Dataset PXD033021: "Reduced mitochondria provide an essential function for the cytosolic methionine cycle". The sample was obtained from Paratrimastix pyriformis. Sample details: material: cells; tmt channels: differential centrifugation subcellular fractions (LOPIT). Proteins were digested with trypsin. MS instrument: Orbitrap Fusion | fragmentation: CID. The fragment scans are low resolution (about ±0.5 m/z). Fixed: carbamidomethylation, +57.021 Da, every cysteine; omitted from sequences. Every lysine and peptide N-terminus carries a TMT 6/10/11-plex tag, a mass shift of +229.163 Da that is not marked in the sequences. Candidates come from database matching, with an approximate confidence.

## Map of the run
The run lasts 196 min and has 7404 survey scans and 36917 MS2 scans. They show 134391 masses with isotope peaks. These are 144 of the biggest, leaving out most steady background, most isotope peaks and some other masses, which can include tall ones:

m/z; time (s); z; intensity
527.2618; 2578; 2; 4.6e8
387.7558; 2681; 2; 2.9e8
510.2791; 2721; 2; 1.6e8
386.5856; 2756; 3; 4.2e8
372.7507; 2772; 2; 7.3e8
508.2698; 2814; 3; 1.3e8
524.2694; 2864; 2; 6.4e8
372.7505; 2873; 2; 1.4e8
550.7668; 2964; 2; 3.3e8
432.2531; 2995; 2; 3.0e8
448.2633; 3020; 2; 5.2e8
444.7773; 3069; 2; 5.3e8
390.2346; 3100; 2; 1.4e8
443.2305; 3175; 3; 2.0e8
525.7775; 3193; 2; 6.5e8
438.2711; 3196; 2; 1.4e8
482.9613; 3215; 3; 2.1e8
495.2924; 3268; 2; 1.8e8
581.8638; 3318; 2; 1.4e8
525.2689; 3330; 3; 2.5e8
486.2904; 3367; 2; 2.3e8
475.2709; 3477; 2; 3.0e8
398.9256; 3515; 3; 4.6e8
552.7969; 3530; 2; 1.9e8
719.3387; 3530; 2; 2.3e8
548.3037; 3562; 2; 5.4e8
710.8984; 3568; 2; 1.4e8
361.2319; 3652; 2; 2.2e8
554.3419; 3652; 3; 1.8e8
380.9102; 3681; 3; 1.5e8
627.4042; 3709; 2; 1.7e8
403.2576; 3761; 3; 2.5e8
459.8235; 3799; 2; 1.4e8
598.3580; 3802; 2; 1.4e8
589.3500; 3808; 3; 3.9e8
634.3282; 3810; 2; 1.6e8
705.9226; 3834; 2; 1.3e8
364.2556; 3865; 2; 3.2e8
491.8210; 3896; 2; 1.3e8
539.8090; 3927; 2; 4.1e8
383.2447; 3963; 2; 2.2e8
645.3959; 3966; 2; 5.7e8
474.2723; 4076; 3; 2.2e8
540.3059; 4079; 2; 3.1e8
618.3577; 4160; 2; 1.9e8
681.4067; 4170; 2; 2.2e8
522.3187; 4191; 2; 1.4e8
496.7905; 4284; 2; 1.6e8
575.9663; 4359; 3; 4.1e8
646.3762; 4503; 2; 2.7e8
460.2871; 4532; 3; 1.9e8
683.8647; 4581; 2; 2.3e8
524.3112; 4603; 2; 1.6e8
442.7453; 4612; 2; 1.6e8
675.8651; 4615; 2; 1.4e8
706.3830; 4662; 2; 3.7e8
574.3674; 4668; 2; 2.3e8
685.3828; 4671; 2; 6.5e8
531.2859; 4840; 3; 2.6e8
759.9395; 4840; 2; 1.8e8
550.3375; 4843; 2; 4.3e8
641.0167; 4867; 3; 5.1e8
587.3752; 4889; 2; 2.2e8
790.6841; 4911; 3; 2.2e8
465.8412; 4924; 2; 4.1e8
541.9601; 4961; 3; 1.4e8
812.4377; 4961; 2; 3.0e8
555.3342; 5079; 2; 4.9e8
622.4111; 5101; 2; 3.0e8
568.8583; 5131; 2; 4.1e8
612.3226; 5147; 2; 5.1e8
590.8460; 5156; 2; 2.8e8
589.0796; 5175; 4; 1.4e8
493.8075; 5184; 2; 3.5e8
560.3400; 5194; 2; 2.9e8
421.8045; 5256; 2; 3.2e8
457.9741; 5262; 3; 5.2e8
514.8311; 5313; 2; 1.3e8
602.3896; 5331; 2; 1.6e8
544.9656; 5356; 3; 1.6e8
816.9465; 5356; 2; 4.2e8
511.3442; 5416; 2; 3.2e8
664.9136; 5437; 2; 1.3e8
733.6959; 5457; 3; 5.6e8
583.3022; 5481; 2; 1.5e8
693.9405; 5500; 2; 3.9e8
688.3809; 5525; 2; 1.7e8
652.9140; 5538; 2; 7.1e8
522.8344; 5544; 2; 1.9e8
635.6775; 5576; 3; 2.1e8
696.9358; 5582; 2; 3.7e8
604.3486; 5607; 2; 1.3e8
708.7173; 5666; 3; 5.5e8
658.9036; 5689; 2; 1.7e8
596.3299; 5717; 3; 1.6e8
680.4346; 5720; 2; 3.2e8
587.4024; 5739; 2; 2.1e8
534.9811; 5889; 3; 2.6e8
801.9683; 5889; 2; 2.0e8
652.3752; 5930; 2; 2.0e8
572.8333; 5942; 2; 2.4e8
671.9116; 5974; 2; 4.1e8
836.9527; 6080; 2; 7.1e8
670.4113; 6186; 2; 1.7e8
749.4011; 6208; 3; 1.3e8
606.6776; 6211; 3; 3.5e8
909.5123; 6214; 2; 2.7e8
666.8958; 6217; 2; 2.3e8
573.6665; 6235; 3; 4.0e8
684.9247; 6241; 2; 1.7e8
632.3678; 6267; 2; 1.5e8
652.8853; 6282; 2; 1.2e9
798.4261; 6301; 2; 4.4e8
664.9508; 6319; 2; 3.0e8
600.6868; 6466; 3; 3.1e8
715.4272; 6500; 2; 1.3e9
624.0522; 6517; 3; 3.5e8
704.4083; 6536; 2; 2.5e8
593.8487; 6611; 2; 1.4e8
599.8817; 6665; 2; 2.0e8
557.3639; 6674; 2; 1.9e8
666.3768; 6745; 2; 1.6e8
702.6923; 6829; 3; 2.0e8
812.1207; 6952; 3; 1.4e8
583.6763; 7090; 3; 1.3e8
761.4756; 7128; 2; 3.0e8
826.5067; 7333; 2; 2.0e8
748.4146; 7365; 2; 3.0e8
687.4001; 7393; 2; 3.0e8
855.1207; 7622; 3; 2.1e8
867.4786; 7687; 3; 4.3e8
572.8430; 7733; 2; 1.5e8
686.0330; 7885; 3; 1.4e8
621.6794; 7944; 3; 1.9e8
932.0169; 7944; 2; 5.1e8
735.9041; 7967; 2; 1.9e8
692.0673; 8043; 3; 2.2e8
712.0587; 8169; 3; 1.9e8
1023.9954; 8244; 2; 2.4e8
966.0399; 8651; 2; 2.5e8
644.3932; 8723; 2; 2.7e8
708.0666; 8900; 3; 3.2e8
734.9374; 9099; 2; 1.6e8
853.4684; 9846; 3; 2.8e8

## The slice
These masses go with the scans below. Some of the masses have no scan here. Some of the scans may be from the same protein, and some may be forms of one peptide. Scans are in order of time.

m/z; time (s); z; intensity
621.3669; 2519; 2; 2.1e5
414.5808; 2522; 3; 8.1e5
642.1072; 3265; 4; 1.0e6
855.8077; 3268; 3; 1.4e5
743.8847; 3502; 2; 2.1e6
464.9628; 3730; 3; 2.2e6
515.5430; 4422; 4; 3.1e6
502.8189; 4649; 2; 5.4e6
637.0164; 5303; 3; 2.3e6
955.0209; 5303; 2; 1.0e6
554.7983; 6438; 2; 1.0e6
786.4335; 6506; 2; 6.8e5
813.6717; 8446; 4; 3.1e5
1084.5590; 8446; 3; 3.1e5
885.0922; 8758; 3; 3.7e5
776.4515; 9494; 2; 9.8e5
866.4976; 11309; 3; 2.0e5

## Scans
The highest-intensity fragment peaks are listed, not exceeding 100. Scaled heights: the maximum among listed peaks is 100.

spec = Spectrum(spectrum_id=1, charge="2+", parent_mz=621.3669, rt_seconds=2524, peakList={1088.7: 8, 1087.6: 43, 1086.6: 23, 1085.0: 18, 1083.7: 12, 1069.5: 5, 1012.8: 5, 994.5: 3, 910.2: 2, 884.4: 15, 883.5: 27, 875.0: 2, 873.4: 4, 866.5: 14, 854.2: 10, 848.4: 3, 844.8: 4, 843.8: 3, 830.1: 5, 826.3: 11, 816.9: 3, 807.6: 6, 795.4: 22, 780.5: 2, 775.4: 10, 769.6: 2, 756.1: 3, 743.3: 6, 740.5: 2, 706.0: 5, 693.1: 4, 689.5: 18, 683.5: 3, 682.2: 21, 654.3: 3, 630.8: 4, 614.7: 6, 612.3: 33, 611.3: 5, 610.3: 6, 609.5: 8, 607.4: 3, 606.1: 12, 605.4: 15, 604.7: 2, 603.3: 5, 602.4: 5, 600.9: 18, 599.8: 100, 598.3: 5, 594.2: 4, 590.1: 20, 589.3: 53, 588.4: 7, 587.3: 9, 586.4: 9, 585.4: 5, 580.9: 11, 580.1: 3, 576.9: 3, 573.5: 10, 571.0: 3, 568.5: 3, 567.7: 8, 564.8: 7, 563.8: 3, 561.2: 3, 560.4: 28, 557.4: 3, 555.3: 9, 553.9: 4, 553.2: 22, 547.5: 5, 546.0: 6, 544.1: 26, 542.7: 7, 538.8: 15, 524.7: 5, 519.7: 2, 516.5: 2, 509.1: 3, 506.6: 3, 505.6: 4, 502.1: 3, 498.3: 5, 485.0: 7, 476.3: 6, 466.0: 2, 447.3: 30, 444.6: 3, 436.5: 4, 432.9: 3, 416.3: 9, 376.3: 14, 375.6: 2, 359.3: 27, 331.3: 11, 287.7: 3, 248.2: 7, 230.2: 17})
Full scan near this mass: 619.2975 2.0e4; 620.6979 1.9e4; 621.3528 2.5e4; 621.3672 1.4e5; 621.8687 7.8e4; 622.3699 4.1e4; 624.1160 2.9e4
Interpreted peaks: 376.3 = y1; 447.3 = y2; 560.4 = y3; 689.5 = y4; 826.3 = y5; 883.5 = y6; 416.3 = b2; 553.2 = b3; 682.2 = b4; 795.4 = b5; 866.5 = b6; 848.4 = b6-H2O; 331.3 = a1; 359.3 = b1 or y1-NH3; 612.3 = parent-H2O++; 884.4 = y6 iso1
First choice: EGHELAK
How sure: almost certain
Protein: 40S ribosomal protein S8 (PAPYR_8712, A0ABQ8UH82)

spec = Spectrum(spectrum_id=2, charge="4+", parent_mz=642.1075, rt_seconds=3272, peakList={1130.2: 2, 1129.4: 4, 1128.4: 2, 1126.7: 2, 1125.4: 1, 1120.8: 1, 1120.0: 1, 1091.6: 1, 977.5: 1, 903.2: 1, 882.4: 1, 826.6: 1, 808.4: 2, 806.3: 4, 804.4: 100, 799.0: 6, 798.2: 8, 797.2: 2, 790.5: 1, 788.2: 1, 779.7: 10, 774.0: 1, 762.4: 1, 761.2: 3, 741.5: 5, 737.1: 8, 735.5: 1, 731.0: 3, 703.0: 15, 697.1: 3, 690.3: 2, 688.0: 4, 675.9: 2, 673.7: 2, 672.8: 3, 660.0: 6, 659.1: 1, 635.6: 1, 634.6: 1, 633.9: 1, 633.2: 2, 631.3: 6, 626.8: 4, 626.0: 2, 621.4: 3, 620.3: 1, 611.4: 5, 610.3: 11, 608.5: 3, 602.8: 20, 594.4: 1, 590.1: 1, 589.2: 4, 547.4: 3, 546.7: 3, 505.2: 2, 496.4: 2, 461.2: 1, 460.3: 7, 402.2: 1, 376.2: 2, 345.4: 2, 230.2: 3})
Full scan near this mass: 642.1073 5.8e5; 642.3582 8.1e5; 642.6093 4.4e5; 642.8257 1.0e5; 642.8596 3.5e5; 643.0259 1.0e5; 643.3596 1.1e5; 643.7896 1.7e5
Interpreted peaks: 546.7 = y5++; 703.0 = y12+++; 345.4 = b1; 460.3 = b2; 589.2 = b3; 761.2 = b5; 608.5 = b7++; 672.8 = b8++; 737.1 = b9++; 779.7 = b10-NH3++; 602.8 = y9+++ or y6-H2O++; 461.2 = b2 iso1; 590.1 = b3 iso1; 762.4 = b5 iso1
First choice: DDETAPKEETKEEK
How sure: almost certain
Protein: 40S ribosomal protein S8 (PAPYR_8712, A0ABQ8UH82)

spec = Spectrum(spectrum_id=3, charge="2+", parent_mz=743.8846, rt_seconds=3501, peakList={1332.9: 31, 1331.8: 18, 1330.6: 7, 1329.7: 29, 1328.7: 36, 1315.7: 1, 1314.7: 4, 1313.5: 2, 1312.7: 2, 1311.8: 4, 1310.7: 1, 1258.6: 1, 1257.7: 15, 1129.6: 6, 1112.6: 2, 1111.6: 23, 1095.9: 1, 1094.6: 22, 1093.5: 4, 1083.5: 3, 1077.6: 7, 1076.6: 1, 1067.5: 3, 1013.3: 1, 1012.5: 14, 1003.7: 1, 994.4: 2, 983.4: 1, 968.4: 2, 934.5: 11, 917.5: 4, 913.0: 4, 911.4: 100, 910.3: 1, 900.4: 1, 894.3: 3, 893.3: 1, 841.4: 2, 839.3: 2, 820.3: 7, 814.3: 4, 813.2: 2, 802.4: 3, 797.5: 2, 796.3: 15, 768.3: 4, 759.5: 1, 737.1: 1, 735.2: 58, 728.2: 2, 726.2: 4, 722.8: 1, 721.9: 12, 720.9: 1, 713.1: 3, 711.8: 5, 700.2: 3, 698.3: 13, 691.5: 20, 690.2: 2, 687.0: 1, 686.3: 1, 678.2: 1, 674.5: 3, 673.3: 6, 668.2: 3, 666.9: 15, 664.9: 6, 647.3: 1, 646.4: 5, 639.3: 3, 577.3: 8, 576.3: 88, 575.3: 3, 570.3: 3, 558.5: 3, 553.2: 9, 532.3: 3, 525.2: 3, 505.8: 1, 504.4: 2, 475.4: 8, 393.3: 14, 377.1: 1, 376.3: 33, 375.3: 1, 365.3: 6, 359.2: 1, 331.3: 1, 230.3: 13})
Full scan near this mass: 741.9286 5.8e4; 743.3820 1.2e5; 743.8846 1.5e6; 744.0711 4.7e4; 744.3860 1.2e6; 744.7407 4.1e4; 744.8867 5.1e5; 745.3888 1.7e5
Interpreted peaks: 376.3 = y1; 475.4 = y2; 576.3 = y3; 691.5 = y4; 934.5 = y6; 1094.6 = y7; 393.3 = b1; 553.2 = b2; 796.3 = b4; 911.4 = b5; 1012.5 = b6; 1111.6 = b7; 802.4 = y5-H2O; 917.5 = y6-NH3; 1077.6 = y7-NH3; 1093.5 = b7-H2O; 365.3 = a1; 525.2 = a2; 639.3 = a3; 1083.5 = a7; 735.2 = parent-H2O++; 377.1 = y1 iso1; 577.3 = y3 iso1; 797.5 = b4 iso1; 1013.3 = b6 iso1; 1112.6 = b7 iso1
First choice: YCNEDTVK
How sure: almost certain
Protein: Ras-related protein RABC1 (PAPYR_8678, A0ABQ8UFP7)

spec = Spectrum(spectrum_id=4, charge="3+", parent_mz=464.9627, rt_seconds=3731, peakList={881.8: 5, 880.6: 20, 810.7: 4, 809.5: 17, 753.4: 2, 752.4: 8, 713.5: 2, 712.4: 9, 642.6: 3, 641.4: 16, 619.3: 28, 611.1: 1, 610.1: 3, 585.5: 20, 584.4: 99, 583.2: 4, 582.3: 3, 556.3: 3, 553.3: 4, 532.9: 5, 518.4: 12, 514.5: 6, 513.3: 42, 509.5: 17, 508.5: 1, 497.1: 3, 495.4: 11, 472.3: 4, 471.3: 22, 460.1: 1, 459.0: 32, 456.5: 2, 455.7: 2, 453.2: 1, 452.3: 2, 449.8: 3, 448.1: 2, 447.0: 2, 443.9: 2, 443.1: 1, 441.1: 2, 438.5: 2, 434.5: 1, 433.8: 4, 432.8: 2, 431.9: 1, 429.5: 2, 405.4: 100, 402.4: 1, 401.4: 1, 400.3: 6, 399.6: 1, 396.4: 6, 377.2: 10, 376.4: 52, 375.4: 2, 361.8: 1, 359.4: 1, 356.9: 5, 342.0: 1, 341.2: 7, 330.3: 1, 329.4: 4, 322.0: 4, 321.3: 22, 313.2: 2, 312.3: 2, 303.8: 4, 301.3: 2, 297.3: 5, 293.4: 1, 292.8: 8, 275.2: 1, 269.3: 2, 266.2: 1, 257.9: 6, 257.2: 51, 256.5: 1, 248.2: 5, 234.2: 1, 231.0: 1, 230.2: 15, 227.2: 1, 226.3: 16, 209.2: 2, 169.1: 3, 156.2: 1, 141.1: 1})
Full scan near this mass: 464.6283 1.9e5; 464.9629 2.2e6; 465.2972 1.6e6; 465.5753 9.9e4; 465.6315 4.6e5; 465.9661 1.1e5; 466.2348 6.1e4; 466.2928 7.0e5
Interpreted peaks: 376.4 = y1; 513.3 = y2; 257.2 = y2++; 641.4 = y4; 321.3 = y4++; 712.4 = y5; 356.9 = y5++; 532.9 = y9++; 329.4 = b1; 400.3 = b2; 471.3 = b3; 341.2 = b5++; 752.4 = b6; 880.6 = b8; 509.5 = b9++; 495.4 = y2-H2O; 292.8 = y3++ or b4++; 405.4 = y6++ or b7++; 584.4 = y3 or b4; 809.5 = b7 or y6; 459.0 = parent-H2O+++; 377.2 = y1 iso1; 401.4 = b2 iso1; 472.3 = b3 iso1; 514.5 = y2 iso1; 642.6 = y4 iso1; 713.5 = y5 iso1; 753.4 = b6 iso1
First choice: VAAIPAGAHK
How sure: almost certain
Protein: Leucine-rich repeat and WD repeat-containing protein 1 (PAPYR_3887, A0ABQ8UNY5)

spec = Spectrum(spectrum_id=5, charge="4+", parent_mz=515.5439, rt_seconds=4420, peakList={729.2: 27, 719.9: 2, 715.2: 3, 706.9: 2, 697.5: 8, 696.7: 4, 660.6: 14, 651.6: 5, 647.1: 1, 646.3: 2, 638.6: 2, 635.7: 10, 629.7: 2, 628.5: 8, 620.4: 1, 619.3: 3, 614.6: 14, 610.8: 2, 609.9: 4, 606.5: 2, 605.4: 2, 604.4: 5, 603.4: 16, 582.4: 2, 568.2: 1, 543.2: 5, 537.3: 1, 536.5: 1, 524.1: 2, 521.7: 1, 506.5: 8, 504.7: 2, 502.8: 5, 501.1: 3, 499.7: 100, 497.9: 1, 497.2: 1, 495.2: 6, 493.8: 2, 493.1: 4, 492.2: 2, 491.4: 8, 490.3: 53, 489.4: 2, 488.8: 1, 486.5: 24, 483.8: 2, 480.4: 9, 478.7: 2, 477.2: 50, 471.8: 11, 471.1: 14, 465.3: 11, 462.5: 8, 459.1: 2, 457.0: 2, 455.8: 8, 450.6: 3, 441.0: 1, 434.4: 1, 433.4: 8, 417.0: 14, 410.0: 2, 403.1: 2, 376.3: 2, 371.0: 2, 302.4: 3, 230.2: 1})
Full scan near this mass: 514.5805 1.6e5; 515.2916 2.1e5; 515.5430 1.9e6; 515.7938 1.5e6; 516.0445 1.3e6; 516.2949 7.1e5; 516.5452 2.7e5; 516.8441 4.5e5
Interpreted peaks: 433.4 = y2; 490.3 = y3; 603.4 = y4; 614.6 = y10++; 506.5 = b2; 619.3 = b3; 417.0 = b5++; 465.3 = b6++; 609.9 = b9++; 660.6 = b10++; 729.2 = b11++; 486.5 = b11+++ or y7-NH3++; 434.4 = y2 iso1; 491.4 = y3 iso1; 604.4 = y4 iso1; 620.4 = b3 iso1
First choice: FELGRPAAM(ox)THLGGK
How sure: almost certain
Protein: 40S ribosomal protein S8 (PAPYR_8712, A0ABQ8UH82)

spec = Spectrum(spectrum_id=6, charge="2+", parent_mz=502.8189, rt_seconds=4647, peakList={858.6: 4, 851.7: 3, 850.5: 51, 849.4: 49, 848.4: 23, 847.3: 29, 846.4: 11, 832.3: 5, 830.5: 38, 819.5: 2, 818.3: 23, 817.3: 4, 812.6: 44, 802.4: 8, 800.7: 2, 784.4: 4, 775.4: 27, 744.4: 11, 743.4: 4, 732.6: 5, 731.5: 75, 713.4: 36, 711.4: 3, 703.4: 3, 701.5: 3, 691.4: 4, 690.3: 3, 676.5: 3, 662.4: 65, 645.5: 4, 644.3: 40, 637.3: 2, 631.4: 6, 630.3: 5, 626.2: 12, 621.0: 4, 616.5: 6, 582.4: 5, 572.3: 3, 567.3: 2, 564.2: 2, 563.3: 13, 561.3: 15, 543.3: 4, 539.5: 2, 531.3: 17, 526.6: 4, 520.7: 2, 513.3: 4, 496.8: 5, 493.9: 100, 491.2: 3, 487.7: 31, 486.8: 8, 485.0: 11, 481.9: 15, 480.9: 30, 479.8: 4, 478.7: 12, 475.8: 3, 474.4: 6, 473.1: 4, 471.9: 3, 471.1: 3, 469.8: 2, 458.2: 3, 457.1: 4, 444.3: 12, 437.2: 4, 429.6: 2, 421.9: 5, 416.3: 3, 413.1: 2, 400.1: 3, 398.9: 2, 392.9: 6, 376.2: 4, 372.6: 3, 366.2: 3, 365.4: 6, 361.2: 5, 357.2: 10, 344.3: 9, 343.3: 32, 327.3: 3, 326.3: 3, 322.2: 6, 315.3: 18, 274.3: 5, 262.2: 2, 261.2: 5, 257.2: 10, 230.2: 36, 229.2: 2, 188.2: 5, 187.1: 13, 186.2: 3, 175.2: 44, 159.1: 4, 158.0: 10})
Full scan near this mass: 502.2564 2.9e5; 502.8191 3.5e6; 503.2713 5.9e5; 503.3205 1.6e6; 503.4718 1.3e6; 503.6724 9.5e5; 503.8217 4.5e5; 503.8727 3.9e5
Interpreted peaks: 175.2 = y1; 274.3 = y2; 361.2 = y3; 474.4 = y4; 561.3 = y5; 662.4 = y6; 343.3 = b1; 444.3 = b2; 531.3 = b3; 644.3 = b4; 731.5 = b5; 830.5 = b6; 158.0 = y1-NH3; 257.2 = y2-NH3; 543.3 = y5-H2O; 513.3 = b3-H2O; 713.4 = b5-H2O; 812.6 = b6-H2O; 315.3 = a1; 416.3 = a2; 493.9 = parent-H2O++; 645.5 = b4 iso1; 732.6 = b5 iso1
First choice: LTSLSVR
How sure: almost certain
Protein: Leucine-rich repeat and WD repeat-containing protein 1 (PAPYR_3887, A0ABQ8UNY5)

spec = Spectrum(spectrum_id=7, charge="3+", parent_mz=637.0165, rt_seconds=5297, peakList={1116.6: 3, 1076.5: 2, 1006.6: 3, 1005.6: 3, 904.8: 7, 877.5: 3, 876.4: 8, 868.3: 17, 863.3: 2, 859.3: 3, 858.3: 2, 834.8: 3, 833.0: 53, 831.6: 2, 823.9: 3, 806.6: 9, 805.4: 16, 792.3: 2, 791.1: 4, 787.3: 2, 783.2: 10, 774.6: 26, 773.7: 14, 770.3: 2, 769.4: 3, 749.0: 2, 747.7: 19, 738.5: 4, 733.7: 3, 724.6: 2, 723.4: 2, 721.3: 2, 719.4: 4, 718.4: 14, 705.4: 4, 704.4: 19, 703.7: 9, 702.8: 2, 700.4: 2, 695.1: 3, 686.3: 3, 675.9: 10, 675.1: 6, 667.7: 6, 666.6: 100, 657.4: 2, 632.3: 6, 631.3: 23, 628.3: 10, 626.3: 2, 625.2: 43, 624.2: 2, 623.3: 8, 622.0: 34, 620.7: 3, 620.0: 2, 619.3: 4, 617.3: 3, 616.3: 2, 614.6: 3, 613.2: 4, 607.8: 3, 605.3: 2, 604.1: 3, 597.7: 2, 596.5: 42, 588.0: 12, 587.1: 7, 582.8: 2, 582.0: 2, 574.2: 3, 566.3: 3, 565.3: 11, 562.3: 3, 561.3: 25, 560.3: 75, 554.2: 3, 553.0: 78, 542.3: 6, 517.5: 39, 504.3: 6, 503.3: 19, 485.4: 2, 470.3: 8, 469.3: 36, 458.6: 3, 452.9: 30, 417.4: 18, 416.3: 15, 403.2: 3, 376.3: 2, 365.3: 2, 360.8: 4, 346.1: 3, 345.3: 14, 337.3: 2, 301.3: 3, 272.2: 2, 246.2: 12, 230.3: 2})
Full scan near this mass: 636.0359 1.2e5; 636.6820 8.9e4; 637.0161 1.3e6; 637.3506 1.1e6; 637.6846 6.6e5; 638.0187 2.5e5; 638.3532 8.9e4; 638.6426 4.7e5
Interpreted peaks: 246.2 = y2; 345.3 = y3; 416.3 = y4; 503.3 = y5; 560.3 = y6; 631.3 = y7; 718.4 = y8; 805.4 = y9; 403.2 = y9++; 876.4 = y10; 1076.5 = y12; 301.3 = b1; 469.3 = b3; 623.3 = b5; 417.4 = b7++; 452.9 = b8++; 517.5 = b9++; 553.0 = b10++; 596.5 = b11++; 675.9 = b13++; 704.4 = b14++; 783.2 = b16++; 868.3 = b18++; 542.3 = y6-H2O; 700.4 = y8-H2O; 666.6 = b13-H2O++; 747.7 = b15++ or y17-H2O++; 470.3 = b3 iso1; 504.3 = y5 iso1; 561.3 = y6 iso1; 624.2 = b5 iso1; 632.3 = y7 iso1; 719.4 = y8 iso1; 806.6 = y9 iso1; 877.5 = y10 iso1
First choice: APAPGPLAEASSAGSAVAR
How sure: almost certain
Protein: Leucine-rich repeat and WD repeat-containing protein 1 (PAPYR_3887, A0ABQ8UNY5)

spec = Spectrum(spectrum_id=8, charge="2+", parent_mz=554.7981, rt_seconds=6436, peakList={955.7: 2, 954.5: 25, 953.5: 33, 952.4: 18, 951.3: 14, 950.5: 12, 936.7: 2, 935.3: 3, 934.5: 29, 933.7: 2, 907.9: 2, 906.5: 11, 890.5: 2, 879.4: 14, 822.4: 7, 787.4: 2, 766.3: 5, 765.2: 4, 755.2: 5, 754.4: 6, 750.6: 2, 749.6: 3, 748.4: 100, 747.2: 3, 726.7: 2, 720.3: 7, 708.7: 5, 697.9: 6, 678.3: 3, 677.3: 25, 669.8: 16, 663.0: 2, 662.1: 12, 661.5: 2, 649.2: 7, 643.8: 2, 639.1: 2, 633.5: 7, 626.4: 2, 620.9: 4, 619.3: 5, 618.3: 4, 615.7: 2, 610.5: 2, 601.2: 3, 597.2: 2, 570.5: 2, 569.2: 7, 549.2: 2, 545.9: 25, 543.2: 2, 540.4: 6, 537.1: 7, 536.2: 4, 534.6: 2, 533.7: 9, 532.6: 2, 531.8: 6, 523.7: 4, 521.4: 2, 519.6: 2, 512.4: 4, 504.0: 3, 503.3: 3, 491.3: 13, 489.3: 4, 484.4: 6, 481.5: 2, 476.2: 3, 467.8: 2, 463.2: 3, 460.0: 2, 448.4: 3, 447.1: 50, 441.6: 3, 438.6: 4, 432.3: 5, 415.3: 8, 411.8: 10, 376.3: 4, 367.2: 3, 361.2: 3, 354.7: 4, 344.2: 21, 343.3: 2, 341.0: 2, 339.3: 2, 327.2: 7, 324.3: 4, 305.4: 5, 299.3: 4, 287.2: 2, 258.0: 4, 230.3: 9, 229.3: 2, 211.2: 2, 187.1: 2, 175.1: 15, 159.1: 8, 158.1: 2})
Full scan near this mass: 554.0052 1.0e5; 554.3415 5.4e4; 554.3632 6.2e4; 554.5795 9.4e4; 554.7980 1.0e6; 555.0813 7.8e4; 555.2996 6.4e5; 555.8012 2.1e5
Interpreted peaks: 175.1 = y1; 361.2 = y2; 432.3 = y3; 618.3 = y4; 822.4 = y6; 411.8 = y6++; 491.3 = b3; 677.3 = b4; 748.4 = b5; 934.5 = b6; 158.1 = y1-NH3; 463.2 = a3; 906.5 = a6; 344.2 = b2 or y2-NH3; 545.9 = parent-H2O++; 159.1 = imm. W; 678.3 = b4 iso1; 749.6 = b5 iso1; 935.3 = b6 iso1
First choice: GGFWAWR
How sure: almost certain
Protein: Leucine-rich repeat and WD repeat-containing protein 1 (PAPYR_3887, A0ABQ8UNY5)

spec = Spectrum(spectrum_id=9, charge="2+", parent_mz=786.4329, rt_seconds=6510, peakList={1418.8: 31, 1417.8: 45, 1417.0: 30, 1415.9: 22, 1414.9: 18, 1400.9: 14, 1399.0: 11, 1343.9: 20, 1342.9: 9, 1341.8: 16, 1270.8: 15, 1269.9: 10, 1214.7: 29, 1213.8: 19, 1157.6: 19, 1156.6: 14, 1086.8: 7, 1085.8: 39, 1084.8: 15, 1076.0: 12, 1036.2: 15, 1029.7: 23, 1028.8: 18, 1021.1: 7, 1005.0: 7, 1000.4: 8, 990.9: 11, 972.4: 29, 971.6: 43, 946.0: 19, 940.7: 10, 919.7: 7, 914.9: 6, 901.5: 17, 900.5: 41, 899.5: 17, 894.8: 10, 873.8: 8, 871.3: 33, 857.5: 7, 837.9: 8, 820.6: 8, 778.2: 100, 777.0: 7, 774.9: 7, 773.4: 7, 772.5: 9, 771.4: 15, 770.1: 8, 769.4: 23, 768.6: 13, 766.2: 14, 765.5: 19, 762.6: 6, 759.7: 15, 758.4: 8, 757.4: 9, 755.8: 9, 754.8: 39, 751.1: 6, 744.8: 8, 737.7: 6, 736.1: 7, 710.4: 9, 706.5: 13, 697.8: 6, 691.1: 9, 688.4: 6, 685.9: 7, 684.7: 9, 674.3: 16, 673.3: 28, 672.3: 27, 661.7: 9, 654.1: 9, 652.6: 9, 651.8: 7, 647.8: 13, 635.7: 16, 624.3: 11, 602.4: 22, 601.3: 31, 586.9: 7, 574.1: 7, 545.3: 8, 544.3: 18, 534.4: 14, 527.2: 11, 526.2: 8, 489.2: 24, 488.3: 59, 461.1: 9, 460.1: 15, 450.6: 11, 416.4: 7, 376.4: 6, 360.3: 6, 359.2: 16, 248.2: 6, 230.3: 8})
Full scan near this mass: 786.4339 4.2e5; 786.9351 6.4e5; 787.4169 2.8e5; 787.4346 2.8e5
Interpreted peaks: 416.4 = y4; 544.3 = y5; 673.3 = y6; 900.5 = y8; 971.6 = y9; 359.2 = b1; 488.3 = b2; 601.3 = b3; 672.3 = b4; 899.5 = b6; 1156.6 = b8; 460.1 = a2; 769.4 = b5-NH3 or y7-NH3; 489.2 = b2 iso1; 545.3 = y5 iso1; 674.3 = y6 iso1; 901.5 = y8 iso1
First choice: EEIANLEQLAGR
How sure: highly likely
Protein: DNA repair protein RAD50 (PAPYR_558, A0ABQ8UUP4)

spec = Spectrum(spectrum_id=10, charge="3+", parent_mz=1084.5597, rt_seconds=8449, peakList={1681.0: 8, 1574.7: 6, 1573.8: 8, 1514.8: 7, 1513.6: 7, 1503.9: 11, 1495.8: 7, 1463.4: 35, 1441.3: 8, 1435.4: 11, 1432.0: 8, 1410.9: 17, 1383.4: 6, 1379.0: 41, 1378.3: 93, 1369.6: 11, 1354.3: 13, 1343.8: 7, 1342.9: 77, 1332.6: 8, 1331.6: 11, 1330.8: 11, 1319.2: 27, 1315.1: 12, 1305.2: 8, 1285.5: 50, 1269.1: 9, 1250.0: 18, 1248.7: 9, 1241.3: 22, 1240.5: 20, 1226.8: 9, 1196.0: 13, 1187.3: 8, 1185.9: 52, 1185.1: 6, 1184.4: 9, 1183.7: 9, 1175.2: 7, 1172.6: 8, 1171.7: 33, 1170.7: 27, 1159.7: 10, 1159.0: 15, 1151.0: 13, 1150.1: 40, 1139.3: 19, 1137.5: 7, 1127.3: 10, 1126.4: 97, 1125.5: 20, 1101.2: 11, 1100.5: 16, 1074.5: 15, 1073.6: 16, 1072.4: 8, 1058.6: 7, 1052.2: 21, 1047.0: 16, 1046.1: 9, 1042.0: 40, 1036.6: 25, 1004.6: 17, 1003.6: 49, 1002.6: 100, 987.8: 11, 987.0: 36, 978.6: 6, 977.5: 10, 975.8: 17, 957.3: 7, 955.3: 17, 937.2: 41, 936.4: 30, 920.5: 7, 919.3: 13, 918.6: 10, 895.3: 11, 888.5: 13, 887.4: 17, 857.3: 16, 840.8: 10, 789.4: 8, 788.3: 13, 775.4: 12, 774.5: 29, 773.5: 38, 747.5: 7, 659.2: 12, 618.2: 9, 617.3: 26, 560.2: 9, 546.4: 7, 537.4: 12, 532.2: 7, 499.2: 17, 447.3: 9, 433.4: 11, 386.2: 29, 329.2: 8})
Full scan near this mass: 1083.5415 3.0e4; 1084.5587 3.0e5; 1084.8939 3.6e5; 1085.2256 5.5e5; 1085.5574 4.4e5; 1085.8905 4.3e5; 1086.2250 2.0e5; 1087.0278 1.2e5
Interpreted peaks: 433.4 = y2; 546.4 = y3; 617.3 = y4; 773.5 = y6; 936.4 = y7; 1073.6 = y8; 537.4 = y8++; 1330.8 = y10; 747.5 = y11++; 840.8 = y12++; 1042.0 = y16++; 1125.5 = y18++; 447.3 = b2; 560.2 = b3; 659.2 = b4; 788.3 = b5; 887.4 = b6; 1002.6 = b7; 1170.7 = b9; 1159.0 = b18++; 1240.5 = b19++; 918.6 = y7-H2O; 532.2 = a3; 618.2 = y4 iso1; 789.4 = b5 iso1; 1003.6 = b7 iso1; 1331.6 = y10 iso1
First choice: GCIVEVDPAPYAAWYEQHYGVALGK
How sure: almost certain
Protein: 40S ribosomal protein S8 (PAPYR_8712, A0ABQ8UH82)

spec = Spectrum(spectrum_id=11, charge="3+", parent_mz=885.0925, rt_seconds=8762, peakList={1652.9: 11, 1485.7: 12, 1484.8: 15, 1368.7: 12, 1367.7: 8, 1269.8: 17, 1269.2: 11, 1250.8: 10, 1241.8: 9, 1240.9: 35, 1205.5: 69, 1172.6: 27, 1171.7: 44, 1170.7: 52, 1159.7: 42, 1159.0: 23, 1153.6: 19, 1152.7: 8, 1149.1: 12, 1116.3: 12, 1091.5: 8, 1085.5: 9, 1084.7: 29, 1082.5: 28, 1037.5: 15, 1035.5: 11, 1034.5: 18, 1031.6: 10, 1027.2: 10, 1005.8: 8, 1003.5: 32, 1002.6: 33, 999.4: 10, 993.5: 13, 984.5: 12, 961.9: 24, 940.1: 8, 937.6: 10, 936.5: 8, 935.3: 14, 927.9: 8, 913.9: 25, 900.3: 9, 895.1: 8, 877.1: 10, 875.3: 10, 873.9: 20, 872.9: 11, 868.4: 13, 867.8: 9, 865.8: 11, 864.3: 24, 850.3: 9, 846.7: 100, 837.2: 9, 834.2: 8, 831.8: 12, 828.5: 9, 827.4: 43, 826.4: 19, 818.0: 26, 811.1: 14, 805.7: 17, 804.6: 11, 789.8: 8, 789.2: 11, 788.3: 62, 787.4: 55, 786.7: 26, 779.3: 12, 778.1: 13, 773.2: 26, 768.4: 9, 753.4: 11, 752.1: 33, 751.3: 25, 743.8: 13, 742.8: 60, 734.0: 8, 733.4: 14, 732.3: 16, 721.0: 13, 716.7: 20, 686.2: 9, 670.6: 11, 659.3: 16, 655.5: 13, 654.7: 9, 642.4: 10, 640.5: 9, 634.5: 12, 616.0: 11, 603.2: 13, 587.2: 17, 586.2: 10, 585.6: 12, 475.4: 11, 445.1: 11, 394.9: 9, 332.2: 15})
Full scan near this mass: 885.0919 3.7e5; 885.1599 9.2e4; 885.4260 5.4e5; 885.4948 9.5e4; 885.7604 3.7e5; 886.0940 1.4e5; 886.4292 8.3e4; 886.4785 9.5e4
Compared with scan 10, this peptide measures about 598.40 Da lighter. The peaks in common include scan 10's b4, b5, b7 and b9. Moved by the same mass, divided by the ion's charge: scan 10's y8 to 475.4 (y4 here), y10 to 732.3 (y6 here), y18++ to 826.4 (y14++ here).
Interpreted peaks: 475.4 = y4; 603.2 = y5; 732.3 = y6; 826.4 = y14++; 659.3 = b4; 788.3 = b5; 1002.6 = b7; 1170.7 = b9; 634.5 = b10++; 787.4 = b13++; 984.5 = b7-H2O; 742.8 = y12++ or b12-H2O++; 778.1 = y13++ or b13-H2O++; 1152.7 = y9 or b9-H2O; 789.2 = b5 iso1; 1171.7 = b9 iso1
First choice: GCIVEVDPAPYAAWYEQHYGV
How sure: almost certain
Protein: 40S ribosomal protein S8 (PAPYR_8712, A0ABQ8UH82)

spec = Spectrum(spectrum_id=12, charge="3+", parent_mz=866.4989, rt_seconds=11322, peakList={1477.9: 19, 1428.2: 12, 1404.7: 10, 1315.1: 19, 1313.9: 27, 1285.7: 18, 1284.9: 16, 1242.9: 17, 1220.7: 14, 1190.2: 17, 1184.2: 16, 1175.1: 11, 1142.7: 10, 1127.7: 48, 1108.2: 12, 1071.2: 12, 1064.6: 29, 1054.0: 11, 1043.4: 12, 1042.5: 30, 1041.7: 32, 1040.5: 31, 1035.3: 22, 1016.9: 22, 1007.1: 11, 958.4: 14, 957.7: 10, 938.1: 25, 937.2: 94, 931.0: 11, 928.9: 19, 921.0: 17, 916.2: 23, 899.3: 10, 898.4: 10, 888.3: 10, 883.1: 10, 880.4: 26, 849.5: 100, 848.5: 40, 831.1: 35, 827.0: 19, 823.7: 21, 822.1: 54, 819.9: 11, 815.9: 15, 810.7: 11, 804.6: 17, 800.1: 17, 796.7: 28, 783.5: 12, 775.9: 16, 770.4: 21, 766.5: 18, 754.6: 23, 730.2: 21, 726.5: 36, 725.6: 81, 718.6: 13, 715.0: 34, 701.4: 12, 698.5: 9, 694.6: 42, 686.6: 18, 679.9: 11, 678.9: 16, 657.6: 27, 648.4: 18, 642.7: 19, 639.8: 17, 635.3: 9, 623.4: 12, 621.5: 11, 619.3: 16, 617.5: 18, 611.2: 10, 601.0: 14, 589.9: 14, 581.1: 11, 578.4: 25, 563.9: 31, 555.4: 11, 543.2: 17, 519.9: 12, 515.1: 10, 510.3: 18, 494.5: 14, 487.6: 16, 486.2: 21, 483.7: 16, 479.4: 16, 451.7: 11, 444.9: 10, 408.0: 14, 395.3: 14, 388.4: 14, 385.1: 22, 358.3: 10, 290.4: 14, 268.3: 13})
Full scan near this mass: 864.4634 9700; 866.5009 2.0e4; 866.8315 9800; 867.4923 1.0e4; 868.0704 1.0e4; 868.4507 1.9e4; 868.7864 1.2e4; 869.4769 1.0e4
Interpreted peaks: 725.6 = y7; 1040.5 = y10; 1284.9 = y12; 957.7 = b7; 1127.7 = b9; 1242.9 = b10; 1313.9 = b11; 657.6 = b11++; 937.2 = b16++; 726.5 = y7 iso1; 1315.1 = b11 iso1
First choice: LTSLALEGLDAPFSDIPLGLLGR
How sure: more likely than not
Protein: Leucine-rich repeat and WD repeat-containing protein 1 (PAPYR_3887, A0ABQ8UNY5), if the peptide is right

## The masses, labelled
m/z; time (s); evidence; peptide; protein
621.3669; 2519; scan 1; EGHELAK; 40S ribosomal protein S8 (A0ABQ8UH82)
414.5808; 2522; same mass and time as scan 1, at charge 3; EGHELAK; 40S ribosomal protein S8 (A0ABQ8UH82)
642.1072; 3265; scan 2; DDETAPKEETKEEK; 40S ribosomal protein S8 (A0ABQ8UH82)
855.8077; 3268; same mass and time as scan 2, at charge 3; DDETAPKEETKEEK; 40S ribosomal protein S8 (A0ABQ8UH82)
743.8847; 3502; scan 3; YCNEDTVK; Ras-related protein RABC1 (A0ABQ8UFP7)
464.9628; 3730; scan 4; VAAIPAGAHK; Leucine-rich repeat and WD repeat-containing protein 1 (A0ABQ8UNY5)
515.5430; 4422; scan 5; FELGRPAAM(ox)THLGGK; 40S ribosomal protein S8 (A0ABQ8UH82)
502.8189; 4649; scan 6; LTSLSVR; Leucine-rich repeat and WD repeat-containing protein 1 (A0ABQ8UNY5)
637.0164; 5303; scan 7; APAPGPLAEASSAGSAVAR; Leucine-rich repeat and WD repeat-containing protein 1 (A0ABQ8UNY5)
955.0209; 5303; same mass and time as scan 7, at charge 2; APAPGPLAEASSAGSAVAR; Leucine-rich repeat and WD repeat-containing protein 1 (A0ABQ8UNY5)
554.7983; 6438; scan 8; GGFWAWR; Leucine-rich repeat and WD repeat-containing protein 1 (A0ABQ8UNY5)
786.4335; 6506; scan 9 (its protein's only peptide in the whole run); EEIANLEQLAGR; DNA repair protein RAD50 (A0ABQ8UUP4) (rests on one peptide)
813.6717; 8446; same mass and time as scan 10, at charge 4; GCIVEVDPAPYAAWYEQHYGVALGK; 40S ribosomal protein S8 (A0ABQ8UH82)
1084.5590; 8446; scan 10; GCIVEVDPAPYAAWYEQHYGVALGK; 40S ribosomal protein S8 (A0ABQ8UH82)
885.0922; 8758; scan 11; GCIVEVDPAPYAAWYEQHYGV; 40S ribosomal protein S8 (A0ABQ8UH82)
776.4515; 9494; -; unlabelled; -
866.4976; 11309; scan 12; LTSLALEGLDAPFSDIPLGLLGR (uncertain); Leucine-rich repeat and WD repeat-containing protein 1 (A0ABQ8UNY5), if the peptide is right

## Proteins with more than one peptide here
- Scans 1, 2, 5, 10 and 11: 5 peptides of 40S ribosomal protein S8 (PAPYR_8712, A0ABQ8UH82). These scans cover residues 27-41, 99-123, 127-140 and 158-164 of its 214 residues.
- Scans 4, 6, 7 and 8: 4 peptides of Leucine-rich repeat and WD repeat-containing protein 1 (PAPYR_3887, A0ABQ8UNY5). These scans cover residues 116-122, 636-654, 689-695 and 1009-1018 of its 1120 residues. Scan 12 may belong here too.